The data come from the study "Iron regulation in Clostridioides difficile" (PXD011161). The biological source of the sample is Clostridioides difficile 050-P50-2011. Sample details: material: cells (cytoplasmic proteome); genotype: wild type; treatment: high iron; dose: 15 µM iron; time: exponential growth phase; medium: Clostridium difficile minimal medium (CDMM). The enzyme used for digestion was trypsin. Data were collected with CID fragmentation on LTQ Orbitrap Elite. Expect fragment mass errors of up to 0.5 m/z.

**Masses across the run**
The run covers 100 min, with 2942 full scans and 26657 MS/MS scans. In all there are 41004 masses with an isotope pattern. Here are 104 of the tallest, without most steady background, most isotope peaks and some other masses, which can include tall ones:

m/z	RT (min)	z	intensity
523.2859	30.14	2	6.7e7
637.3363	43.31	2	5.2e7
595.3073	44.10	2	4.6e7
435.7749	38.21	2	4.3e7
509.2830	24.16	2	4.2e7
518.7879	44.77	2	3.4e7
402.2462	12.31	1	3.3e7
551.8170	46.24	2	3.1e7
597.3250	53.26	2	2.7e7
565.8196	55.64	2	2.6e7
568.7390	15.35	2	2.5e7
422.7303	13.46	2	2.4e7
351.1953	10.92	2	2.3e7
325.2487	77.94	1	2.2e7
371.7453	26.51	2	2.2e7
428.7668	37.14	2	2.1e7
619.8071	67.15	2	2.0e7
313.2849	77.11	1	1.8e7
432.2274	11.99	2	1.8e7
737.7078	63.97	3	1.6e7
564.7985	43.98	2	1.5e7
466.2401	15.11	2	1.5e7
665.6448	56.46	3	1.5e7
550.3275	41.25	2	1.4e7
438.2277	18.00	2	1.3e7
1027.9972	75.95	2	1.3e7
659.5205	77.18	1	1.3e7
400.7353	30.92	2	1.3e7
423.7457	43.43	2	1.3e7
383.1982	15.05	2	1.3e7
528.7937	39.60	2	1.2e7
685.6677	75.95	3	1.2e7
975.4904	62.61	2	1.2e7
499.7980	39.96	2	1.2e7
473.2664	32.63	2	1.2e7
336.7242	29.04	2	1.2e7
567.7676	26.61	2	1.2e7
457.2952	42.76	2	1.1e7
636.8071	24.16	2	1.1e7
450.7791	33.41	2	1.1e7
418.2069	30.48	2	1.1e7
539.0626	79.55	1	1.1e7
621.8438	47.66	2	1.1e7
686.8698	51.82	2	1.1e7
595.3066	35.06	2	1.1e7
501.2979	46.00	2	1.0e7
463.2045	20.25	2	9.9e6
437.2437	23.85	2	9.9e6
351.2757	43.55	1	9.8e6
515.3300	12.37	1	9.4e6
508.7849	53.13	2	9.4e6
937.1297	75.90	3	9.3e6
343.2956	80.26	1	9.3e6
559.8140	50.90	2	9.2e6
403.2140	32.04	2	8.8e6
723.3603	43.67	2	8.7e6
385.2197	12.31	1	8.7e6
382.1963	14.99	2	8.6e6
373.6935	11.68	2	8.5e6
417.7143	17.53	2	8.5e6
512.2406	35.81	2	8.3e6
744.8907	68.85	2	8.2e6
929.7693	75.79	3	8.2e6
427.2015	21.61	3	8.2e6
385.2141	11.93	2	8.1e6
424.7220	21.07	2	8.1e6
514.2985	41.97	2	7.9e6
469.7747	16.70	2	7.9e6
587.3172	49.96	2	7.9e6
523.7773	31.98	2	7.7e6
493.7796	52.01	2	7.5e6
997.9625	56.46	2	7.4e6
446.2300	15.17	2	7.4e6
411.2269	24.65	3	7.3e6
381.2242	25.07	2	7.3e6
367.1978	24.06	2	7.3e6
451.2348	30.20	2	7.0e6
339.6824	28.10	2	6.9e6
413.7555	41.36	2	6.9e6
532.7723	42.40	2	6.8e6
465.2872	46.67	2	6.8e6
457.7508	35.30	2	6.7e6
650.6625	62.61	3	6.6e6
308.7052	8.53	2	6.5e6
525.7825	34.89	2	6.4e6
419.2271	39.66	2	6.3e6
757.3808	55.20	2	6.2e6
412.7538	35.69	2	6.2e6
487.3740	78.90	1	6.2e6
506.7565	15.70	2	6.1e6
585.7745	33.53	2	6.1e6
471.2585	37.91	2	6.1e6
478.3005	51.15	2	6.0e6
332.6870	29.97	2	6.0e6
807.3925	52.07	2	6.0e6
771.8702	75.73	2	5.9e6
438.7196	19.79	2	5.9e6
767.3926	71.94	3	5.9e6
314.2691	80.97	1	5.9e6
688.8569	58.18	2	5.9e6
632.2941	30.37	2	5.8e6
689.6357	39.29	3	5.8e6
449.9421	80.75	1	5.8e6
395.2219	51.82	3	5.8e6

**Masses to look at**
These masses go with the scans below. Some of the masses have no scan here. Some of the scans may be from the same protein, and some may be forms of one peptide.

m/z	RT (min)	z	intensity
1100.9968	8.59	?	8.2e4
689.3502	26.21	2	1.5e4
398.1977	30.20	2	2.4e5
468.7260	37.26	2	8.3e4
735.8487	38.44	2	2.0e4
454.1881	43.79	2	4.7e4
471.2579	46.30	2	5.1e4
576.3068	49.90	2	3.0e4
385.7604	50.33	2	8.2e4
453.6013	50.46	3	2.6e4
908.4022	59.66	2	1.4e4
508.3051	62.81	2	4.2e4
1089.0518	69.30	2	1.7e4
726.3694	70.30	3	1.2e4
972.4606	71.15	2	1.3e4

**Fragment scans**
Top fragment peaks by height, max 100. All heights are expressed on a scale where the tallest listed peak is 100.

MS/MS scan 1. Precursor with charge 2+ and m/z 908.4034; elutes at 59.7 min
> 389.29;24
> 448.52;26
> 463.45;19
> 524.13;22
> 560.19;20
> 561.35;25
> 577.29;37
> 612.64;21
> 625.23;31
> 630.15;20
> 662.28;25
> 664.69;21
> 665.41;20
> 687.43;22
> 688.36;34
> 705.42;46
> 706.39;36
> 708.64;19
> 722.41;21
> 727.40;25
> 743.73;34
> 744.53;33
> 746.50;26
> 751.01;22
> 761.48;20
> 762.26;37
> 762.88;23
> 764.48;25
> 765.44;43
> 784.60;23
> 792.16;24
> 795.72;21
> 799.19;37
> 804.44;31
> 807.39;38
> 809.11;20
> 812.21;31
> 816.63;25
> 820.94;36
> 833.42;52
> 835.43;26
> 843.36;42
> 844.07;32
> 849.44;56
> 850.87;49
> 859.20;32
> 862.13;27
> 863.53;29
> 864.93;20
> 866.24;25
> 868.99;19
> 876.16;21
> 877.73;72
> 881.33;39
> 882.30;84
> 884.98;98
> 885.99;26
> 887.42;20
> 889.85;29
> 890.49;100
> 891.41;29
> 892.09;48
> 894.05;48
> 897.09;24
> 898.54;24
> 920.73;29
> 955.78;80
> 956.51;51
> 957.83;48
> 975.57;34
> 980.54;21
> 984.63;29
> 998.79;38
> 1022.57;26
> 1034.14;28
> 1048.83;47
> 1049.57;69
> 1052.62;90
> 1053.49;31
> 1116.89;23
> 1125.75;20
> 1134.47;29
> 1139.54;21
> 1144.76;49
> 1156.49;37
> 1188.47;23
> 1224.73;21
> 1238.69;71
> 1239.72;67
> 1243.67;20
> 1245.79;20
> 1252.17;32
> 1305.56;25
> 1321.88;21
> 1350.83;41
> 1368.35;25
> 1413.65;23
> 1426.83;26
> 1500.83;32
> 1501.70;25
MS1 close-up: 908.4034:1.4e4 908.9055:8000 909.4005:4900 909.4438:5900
Candidates:
* DSIDFSVM[+15.9949]SLQEGDEK (99%)
Fragment ions: 1052.62 [y9], 1238.69 [y11], 705.42 [y6], 577.29 [y5], 1500.83 [y13], 1053.49 [y9 iso1], 746.50 [b7-H2O], 1501.70 [y13 iso1], 764.48 [b7], 687.43 [y6-H2O], 751.01 [y13²⁺], 980.54 [b9-H2O], 665.41 [b6]

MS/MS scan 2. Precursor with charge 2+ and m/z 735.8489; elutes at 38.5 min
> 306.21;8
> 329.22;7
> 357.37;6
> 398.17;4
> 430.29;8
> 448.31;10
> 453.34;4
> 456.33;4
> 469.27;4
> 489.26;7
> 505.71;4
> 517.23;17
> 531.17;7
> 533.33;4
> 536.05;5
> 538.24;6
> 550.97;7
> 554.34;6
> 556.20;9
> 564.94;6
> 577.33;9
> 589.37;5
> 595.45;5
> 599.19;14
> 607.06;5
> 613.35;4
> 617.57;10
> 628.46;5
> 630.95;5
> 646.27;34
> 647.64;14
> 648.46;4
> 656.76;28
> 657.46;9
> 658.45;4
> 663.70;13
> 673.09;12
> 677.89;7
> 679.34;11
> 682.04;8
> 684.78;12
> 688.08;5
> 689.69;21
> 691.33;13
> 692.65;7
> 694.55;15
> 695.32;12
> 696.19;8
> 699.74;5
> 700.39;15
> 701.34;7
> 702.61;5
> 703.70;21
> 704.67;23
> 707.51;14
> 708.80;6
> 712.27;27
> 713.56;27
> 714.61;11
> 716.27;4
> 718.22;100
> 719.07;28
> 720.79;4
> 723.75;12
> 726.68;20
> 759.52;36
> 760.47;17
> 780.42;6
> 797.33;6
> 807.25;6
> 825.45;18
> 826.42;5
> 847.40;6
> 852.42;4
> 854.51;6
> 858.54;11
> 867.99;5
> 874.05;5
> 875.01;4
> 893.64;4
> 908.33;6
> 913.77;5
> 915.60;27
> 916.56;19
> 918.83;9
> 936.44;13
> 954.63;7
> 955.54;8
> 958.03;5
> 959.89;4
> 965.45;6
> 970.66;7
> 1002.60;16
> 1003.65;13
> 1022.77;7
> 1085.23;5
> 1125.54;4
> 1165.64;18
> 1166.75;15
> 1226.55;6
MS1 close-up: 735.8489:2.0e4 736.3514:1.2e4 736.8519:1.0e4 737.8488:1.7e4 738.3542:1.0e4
Candidates:
* SAM[+15.9949]YSGVIESTGPR (99%)
Fragment ions: 759.52 [y7], 646.27 [y6], 915.60 [y9], 712.27 [b7], 916.56 [y9 iso1], 1165.64 [y11], 825.45 [b8], 760.47 [y7 iso1], 517.23 [y5], 1002.60 [y10], 1166.75 [y11 iso1], 936.44 [b9-H2O], 858.54 [y8], 556.20 [b5], 306.21 [b3], 430.29 [y4], 954.63 [b9], 329.22 [y3], 538.24 [b5-H2O], 826.42 [b8 iso1], 613.35 [b6], 469.27 [b4]

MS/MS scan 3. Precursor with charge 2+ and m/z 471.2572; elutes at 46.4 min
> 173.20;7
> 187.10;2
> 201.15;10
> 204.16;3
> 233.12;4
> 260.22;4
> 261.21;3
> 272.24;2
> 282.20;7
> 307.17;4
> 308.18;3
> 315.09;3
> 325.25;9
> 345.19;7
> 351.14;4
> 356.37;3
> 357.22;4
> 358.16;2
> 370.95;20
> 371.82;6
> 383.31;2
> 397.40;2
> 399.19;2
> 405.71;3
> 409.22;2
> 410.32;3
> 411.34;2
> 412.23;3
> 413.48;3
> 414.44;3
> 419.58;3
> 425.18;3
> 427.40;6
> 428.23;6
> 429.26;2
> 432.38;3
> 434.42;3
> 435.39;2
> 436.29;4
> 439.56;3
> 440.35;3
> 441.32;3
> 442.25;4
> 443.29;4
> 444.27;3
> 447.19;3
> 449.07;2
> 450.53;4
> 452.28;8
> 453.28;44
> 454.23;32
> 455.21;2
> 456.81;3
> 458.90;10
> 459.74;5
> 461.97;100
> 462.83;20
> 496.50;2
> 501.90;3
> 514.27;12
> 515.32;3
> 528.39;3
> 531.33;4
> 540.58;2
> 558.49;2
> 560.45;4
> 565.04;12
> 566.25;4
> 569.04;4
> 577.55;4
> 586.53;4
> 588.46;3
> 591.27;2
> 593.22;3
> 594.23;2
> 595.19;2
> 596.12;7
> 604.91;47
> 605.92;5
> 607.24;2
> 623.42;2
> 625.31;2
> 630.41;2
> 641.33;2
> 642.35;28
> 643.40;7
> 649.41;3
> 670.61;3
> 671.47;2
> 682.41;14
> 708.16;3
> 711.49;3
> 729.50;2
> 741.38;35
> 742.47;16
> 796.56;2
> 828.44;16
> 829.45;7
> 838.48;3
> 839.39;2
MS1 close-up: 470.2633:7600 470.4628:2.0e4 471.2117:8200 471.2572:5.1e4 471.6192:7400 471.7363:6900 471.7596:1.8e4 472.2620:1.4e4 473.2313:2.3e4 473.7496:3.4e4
Candidates:
* LSVQYFGK (99%)
Fragment ions: 461.97 [p-H2O²⁺], 741.38 [y6], 642.35 [y5], 828.44 [y7], 742.47 [y6 iso1], 514.27 [y4], 201.15 [b2], 173.20 [a2], 282.20 [b3-H2O], 643.40 [y5 iso1], 829.45 [y7 iso1], 428.23 [b4], 351.14 [y3], 515.32 [y4 iso1], 204.16 [y2], 591.27 [b5], 429.26 [b4 iso1], 625.31 [y5-NH3], 272.24 [a3], 187.10 [y2-NH3]

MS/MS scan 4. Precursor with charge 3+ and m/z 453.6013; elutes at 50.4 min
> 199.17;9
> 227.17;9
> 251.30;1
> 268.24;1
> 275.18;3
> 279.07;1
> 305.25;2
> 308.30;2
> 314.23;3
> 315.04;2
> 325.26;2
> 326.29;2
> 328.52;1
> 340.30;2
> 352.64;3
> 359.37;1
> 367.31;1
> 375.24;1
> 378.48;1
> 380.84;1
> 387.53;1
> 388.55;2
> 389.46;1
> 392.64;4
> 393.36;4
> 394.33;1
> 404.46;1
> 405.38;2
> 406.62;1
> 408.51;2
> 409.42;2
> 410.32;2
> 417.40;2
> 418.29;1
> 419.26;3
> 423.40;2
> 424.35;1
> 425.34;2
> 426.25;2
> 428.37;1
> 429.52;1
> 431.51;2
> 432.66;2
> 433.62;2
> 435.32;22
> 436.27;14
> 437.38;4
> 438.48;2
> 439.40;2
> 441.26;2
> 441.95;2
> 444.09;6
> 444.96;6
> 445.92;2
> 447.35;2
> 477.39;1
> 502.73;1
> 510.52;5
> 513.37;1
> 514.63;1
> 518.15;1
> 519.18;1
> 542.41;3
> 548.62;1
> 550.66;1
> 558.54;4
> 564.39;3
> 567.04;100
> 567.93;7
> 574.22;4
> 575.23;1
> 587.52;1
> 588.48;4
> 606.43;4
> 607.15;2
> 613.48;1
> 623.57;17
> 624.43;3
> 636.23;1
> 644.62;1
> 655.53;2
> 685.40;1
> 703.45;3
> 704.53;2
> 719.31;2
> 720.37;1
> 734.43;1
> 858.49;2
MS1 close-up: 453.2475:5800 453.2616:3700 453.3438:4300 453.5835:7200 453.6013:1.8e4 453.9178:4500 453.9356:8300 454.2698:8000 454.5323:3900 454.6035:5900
Candidates:
* ILLESVNLSDKK (99%)
Fragment ions: 567.04 [y10²⁺], 623.57 [y11²⁺], 227.17 [b2], 199.17 [a2], 510.52 [y9²⁺], 275.18 [y2], 352.64 [y6²⁺], 441.95 [b8²⁺], 655.53 [b6]

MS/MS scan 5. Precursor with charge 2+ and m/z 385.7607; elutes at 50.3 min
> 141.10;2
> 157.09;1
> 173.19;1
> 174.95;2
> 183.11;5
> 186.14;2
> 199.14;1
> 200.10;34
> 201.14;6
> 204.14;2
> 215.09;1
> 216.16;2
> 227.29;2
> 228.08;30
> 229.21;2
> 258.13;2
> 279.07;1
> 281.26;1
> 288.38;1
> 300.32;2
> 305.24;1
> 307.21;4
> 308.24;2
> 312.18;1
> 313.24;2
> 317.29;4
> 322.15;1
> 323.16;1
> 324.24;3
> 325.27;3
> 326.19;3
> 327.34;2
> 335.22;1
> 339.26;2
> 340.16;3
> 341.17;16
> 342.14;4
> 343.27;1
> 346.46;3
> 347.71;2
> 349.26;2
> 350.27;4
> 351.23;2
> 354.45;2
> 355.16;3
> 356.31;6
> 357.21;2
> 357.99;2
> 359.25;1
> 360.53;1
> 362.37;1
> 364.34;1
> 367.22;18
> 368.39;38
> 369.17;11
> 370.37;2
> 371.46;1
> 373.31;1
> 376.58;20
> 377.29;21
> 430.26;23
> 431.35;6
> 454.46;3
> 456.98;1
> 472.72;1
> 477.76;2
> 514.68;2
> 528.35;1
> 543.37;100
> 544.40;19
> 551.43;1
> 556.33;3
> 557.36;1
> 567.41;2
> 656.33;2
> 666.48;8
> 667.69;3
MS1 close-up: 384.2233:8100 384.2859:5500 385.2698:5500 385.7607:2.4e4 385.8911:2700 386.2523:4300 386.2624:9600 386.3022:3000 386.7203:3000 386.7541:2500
Candidates:
* NLIILGK (95%)
Fragment ions: 543.37 [y5], 200.10 [a2], 228.08 [b2], 430.26 [y4], 376.58 [p-H2O²⁺], 544.40 [y5 iso1], 341.17 [b3], 431.35 [y4 iso1], 317.29 [y3], 324.24 [b3-NH3], 567.41 [b5], 204.14 [y2], 186.14 [y2-H2O]

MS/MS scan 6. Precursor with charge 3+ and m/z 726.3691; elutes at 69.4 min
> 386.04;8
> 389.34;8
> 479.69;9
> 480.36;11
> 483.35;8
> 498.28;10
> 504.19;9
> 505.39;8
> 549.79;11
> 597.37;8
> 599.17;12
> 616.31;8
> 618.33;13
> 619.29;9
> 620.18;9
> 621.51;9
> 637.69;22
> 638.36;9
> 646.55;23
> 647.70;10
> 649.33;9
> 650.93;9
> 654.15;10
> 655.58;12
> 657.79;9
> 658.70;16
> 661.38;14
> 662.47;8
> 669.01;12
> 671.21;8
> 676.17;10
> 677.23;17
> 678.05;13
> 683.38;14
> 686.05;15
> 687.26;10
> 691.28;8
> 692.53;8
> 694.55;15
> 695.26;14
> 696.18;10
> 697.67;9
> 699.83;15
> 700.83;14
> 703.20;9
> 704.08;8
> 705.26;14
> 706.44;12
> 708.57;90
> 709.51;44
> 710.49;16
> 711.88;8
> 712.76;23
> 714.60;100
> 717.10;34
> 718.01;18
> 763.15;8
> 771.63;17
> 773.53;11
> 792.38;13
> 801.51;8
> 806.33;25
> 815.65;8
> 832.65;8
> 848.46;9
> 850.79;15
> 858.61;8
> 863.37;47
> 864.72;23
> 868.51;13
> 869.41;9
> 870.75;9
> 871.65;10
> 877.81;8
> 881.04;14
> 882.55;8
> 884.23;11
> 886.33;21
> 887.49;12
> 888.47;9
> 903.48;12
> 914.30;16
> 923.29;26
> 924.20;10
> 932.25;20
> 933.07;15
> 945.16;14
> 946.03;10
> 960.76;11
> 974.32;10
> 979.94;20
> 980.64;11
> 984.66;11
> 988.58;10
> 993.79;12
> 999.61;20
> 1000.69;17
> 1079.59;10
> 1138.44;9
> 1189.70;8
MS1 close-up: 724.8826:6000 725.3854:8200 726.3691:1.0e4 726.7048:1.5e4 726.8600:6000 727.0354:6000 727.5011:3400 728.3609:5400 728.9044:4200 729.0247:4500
Candidates:
* NSIESELIIVDTGSTDNTIR (98%)
Fragment ions: 863.37 [y8], 806.33 [y7], 646.55 [y12²⁺], 886.33 [b8], 932.25 [y17²⁺], 999.61 [b9], 618.33 [y5], 887.49 [b8 iso1], 549.79 [b10²⁺], 988.58 [y18²⁺], 1079.59 [y10], 657.79 [b12²⁺], 389.34 [y3]

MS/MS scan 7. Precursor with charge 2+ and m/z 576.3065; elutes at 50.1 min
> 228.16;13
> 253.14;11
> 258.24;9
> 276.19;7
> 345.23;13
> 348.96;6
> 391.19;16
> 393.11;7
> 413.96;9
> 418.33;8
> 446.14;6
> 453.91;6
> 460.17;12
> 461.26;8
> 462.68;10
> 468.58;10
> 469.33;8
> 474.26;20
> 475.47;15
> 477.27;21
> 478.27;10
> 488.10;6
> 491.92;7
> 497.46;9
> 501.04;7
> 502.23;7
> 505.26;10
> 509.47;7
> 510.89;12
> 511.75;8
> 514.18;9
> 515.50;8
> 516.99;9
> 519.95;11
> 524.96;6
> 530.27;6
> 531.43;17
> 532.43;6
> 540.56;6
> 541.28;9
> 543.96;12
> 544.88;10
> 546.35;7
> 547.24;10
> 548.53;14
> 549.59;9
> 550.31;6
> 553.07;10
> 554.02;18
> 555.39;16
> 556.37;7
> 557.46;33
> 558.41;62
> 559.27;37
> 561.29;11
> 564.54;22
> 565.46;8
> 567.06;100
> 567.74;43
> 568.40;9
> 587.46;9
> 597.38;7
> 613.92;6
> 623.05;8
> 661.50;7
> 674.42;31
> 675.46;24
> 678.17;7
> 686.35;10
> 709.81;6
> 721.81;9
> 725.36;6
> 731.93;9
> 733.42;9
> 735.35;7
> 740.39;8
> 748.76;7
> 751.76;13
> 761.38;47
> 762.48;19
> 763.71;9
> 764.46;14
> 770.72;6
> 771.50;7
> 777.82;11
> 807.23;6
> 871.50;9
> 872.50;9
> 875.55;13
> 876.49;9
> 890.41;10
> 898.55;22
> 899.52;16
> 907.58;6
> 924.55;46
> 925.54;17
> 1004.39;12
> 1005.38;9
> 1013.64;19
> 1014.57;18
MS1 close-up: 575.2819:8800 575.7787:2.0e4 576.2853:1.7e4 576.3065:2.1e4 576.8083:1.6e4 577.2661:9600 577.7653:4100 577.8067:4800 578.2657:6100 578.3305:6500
Candidates:
* INYSSIEGLR (99%)
Fragment ions: 567.06 [p-H2O²⁺], 761.38 [y7], 924.55 [y8], 674.42 [y6], 474.26 [y4], 762.48 [y7 iso1], 925.54 [y8 iso1], 391.19 [b3], 228.16 [b2], 345.23 [y3], 460.17 [b4-H2O], 519.95 [y9²⁺], 547.24 [b5-H2O], 478.27 [b4], 587.46 [y5], 807.23 [b7]

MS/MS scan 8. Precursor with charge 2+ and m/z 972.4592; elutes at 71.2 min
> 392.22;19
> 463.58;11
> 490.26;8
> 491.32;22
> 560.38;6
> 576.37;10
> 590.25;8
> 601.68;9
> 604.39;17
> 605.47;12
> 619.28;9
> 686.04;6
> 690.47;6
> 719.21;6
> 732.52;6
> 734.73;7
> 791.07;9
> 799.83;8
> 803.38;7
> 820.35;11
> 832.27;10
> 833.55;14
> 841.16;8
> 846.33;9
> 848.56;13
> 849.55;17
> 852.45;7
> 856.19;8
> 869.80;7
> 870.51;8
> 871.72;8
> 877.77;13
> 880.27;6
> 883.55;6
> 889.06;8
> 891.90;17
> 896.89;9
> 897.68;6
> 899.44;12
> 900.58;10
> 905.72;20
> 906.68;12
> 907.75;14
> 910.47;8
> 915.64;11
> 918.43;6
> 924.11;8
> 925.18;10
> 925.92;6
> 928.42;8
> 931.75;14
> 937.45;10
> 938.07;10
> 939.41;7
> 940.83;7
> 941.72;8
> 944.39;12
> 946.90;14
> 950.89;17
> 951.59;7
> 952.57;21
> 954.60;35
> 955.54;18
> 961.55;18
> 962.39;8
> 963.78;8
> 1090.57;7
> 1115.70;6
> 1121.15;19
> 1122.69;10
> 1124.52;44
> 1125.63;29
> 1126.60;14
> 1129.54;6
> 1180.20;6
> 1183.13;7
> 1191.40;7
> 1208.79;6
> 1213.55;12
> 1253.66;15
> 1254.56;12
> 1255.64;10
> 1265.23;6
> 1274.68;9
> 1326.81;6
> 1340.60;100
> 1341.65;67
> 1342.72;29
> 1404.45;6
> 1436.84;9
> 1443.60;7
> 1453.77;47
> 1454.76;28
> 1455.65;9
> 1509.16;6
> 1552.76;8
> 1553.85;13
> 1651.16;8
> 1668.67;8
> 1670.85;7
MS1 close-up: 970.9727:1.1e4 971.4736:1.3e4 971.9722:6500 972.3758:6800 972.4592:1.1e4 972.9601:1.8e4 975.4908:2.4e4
Candidates:
* YDLVISEYDNIEDVEK (99%)
Fragment ions: 1340.60 [y11], 1341.65 [y11 iso1], 1453.77 [y12], 1124.52 [y9], 1125.63 [y9 iso1], 491.32 [b4], 392.22 [b3], 961.55 [y8], 604.39 [b5], 1253.66 [y10], 833.55 [y14²⁺], 1254.56 [y10 iso1], 820.35 [b7], 576.37 [a5], 619.28 [y5], 963.78 [p-H2O²⁺], 1552.76 [y13], 962.39 [y8 iso1], 490.26 [y4], 732.52 [y6]

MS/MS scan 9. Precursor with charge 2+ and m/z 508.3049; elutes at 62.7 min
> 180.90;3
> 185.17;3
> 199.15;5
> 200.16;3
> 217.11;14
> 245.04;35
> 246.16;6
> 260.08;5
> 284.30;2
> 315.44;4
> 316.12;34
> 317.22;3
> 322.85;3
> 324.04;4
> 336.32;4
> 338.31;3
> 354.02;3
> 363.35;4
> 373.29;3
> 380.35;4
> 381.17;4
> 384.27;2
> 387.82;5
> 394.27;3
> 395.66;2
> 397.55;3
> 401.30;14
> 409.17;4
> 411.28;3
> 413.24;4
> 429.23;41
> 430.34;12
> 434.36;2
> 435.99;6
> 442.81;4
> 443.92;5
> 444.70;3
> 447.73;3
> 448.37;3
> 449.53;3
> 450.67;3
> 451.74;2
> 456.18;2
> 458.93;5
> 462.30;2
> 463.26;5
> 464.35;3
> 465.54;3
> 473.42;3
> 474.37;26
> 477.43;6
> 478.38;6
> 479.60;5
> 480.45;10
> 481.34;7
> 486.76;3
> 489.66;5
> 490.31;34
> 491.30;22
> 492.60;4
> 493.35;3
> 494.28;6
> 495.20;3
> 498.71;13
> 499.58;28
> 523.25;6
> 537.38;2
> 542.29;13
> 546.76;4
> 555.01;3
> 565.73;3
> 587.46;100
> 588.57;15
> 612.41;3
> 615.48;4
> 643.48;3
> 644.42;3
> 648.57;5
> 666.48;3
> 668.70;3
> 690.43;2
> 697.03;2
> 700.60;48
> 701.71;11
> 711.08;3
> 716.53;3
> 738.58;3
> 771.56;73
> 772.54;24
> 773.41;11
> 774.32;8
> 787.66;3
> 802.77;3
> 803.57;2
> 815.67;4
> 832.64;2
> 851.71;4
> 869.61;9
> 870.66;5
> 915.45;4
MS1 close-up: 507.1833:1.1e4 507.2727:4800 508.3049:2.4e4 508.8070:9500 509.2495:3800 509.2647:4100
Candidates:
* DEAIITLIK (99%)
Fragment ions: 587.46 [y5], 771.56 [y7], 700.60 [y6], 429.23 [b4], 245.04 [b2], 316.12 [b3], 499.58 [p-H2O²⁺], 474.37 [y4], 772.54 [y7 iso1], 588.57 [y5 iso1], 217.11 [a2], 542.29 [b5], 430.34 [b4 iso1], 701.71 [y6 iso1], 869.61 [b8], 870.66 [b8 iso1], 411.28 [b4-H2O], 373.29 [y3]

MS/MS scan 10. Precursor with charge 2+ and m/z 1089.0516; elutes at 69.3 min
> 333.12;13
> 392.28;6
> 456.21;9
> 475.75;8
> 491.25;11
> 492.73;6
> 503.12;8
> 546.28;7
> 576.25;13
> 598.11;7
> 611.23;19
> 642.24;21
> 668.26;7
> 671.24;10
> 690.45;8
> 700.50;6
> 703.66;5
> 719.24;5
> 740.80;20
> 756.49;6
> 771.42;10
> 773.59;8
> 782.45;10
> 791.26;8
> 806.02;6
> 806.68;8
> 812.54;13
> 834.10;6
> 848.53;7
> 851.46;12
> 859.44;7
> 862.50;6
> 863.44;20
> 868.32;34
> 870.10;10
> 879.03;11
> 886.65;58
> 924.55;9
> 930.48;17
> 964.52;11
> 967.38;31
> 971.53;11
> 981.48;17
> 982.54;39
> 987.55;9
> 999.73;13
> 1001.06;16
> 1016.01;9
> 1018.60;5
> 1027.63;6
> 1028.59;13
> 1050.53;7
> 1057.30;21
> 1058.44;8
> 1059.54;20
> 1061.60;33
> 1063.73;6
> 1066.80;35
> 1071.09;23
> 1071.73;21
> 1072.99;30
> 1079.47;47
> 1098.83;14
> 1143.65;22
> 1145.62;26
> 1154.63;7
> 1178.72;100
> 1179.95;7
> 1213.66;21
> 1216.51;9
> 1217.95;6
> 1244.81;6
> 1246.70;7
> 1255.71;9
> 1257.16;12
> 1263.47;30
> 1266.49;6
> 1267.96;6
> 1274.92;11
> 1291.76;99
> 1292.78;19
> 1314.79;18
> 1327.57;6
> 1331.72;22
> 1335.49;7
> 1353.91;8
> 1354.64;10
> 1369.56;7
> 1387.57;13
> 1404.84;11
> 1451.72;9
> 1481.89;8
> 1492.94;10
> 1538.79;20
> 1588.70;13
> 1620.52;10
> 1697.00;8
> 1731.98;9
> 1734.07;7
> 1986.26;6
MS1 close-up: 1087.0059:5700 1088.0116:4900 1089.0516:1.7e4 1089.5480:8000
The same neutral mass as scan 6, at another charge and at about the same time. Shared peaks include scan 6's b8, b9, y7, y8 and y10.
Candidates:
* NSIESELIIVDTGSTDNTIR (99%)
Fragment ions: 1178.72 [y11], 1291.76 [y12], 886.65 [b8], 1079.47 [y10], 982.54 [b9-NH3], 868.32 [b8-H2O], 1213.66 [b11], 642.24 [b6-H2O], 863.44 [y8], 1292.78 [y12 iso1], 1314.79 [b12], 981.48 [b9-H2O], 1098.83 [b10], 999.73 [b9], 1404.84 [y13], 971.53 [a9], 964.52 [y9], 1354.64 [b13-NH3], 806.68 [y7], 773.59 [b7], 1353.91 [b13-H2O], 1734.07 [y16], 756.49 [b7-NH3], 719.24 [y6]

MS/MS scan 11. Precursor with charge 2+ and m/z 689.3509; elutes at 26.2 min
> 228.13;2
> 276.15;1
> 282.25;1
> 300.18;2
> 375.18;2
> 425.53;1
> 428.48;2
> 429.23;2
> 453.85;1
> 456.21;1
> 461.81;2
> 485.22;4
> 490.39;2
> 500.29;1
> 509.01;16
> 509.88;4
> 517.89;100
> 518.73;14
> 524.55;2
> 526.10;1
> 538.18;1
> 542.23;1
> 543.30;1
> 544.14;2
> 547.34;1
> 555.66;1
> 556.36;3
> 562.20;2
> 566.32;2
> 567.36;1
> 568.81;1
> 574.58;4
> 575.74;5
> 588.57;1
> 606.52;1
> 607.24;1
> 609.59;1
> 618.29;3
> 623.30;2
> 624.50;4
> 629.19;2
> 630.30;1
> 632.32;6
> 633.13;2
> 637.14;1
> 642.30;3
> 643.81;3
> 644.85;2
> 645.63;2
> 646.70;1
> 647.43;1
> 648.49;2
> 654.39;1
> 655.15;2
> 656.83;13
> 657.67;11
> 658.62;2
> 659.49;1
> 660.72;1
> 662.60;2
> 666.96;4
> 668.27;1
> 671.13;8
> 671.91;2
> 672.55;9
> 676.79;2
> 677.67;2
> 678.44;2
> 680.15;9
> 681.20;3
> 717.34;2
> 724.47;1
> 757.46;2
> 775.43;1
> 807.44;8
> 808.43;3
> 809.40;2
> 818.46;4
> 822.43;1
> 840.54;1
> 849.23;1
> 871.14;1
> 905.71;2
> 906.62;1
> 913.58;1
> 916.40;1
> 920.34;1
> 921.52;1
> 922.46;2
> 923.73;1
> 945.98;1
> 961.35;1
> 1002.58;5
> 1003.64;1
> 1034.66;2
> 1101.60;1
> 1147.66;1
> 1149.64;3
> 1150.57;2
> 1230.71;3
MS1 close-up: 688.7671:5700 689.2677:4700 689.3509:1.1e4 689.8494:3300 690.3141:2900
Candidates:
* INDESTVKDVEK as its M+1 isotope (99%)
Fragment ions: 517.89 [y9²⁺], 509.01 [y9-H2O²⁺], 680.15 [p-H2O²⁺], 1002.58 [b9], 818.46 [y7], 642.30 [b6-H2O], 618.29 [y5], 1230.71 [b11], 1149.64 [y10], 1034.66 [y9], 1150.57 [y10 iso1], 1003.64 [b9 iso1]

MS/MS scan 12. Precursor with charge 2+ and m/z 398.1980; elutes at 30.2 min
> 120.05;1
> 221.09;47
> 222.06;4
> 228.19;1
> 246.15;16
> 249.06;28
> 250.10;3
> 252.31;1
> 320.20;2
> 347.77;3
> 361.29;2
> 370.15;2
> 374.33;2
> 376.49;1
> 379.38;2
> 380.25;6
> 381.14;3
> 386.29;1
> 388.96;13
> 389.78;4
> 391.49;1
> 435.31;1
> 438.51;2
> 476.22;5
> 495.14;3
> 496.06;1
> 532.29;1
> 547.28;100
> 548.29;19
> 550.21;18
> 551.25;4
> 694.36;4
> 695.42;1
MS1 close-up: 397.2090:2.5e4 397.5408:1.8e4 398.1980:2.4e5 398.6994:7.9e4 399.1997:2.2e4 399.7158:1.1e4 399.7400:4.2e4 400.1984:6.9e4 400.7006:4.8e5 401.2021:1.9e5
Candidates:
* TFADDVK (99%)
Fragment ions: 547.28 [y5], 221.09 [a2], 249.06 [b2], 548.29 [y5 iso1], 550.21 [b5], 246.15 [y2], 388.96 [p-H2O²⁺], 476.22 [y4], 694.36 [y6], 551.25 [b5 iso1], 347.77 [y6²⁺], 320.20 [b3], 695.42 [y6 iso1], 120.05 [immonium F]

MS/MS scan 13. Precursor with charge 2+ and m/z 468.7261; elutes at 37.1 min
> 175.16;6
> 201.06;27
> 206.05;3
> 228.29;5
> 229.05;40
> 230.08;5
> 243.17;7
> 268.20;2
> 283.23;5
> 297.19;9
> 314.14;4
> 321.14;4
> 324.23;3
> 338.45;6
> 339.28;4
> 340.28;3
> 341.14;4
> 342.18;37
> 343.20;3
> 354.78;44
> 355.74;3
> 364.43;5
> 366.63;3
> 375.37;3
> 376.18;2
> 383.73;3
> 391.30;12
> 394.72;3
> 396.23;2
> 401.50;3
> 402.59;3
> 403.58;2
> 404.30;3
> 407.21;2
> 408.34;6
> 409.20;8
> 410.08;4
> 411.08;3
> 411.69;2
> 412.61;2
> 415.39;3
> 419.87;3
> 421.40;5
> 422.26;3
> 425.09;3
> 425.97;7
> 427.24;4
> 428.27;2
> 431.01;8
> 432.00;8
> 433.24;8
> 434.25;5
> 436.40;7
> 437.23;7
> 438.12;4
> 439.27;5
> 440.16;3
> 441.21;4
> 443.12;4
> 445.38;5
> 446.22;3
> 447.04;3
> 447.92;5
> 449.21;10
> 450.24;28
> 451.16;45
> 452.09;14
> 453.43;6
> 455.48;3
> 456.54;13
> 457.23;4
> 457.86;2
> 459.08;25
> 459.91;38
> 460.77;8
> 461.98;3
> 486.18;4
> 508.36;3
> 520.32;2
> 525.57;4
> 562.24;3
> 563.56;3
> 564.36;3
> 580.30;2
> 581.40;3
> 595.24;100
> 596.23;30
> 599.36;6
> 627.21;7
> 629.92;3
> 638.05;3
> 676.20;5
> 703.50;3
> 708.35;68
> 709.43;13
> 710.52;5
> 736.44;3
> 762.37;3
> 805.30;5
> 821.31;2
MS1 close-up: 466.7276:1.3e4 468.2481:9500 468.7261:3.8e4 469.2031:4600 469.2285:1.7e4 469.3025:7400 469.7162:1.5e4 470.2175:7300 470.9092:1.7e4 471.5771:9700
Candidates: unassigned

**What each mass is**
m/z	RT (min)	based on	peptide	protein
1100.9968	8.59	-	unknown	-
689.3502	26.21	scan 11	INDESTVKDVEK as its M+1 isotope	thiH
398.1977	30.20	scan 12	TFADDVK	Glycosyltransferase (Q18CX6)
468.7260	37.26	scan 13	unknown	-
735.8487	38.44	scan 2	SAM[+15.9949]YSGVIESTGPR	mnmG
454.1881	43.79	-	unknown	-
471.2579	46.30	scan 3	LSVQYFGK	thiH
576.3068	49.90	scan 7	INYSSIEGLR	mnmG
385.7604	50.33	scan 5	NLIILGK	Glycosyltransferase (Q18CX6)
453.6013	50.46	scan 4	ILLESVNLSDKK	Glycosyltransferase (Q18CX6)
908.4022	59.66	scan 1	DSIDFSVM[+15.9949]SLQEGDEK	mnmG
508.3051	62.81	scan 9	DEAIITLIK	Glycosyltransferase (Q18CX6)
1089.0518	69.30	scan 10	NSIESELIIVDTGSTDNTIR	Glycosyltransferase (Q18CX6)
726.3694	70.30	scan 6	NSIESELIIVDTGSTDNTIR	Glycosyltransferase (Q18CX6)
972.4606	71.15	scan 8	YDLVISEYDNIEDVEK	Glycosyltransferase (Q18CX6)

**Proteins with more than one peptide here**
- Scans 1, 2 and 7: 3 peptides of tRNA uridine 5-carboxymethylaminomethyl modification enzyme MnmG (mnmG, Q181S8). These scans cover residues 210-225, 263-276 and 574-583 of its 631 residues.
- Scans 3 and 11: 2 peptides of 2-iminoacetate synthase ThiH (thiH, A0A9P3TWH4). These scans cover residues 63-70 and 339-350 of its 367 residues.
- Scans 4, 5, 6, 8, 9, 10 and 12: 6 peptides of Glycosyltransferase (CD630_02400, Q18CX6). These scans cover residues 28-47, 207-213, 323-331, 339-354, 520-531 and 661-667 of its 713 residues.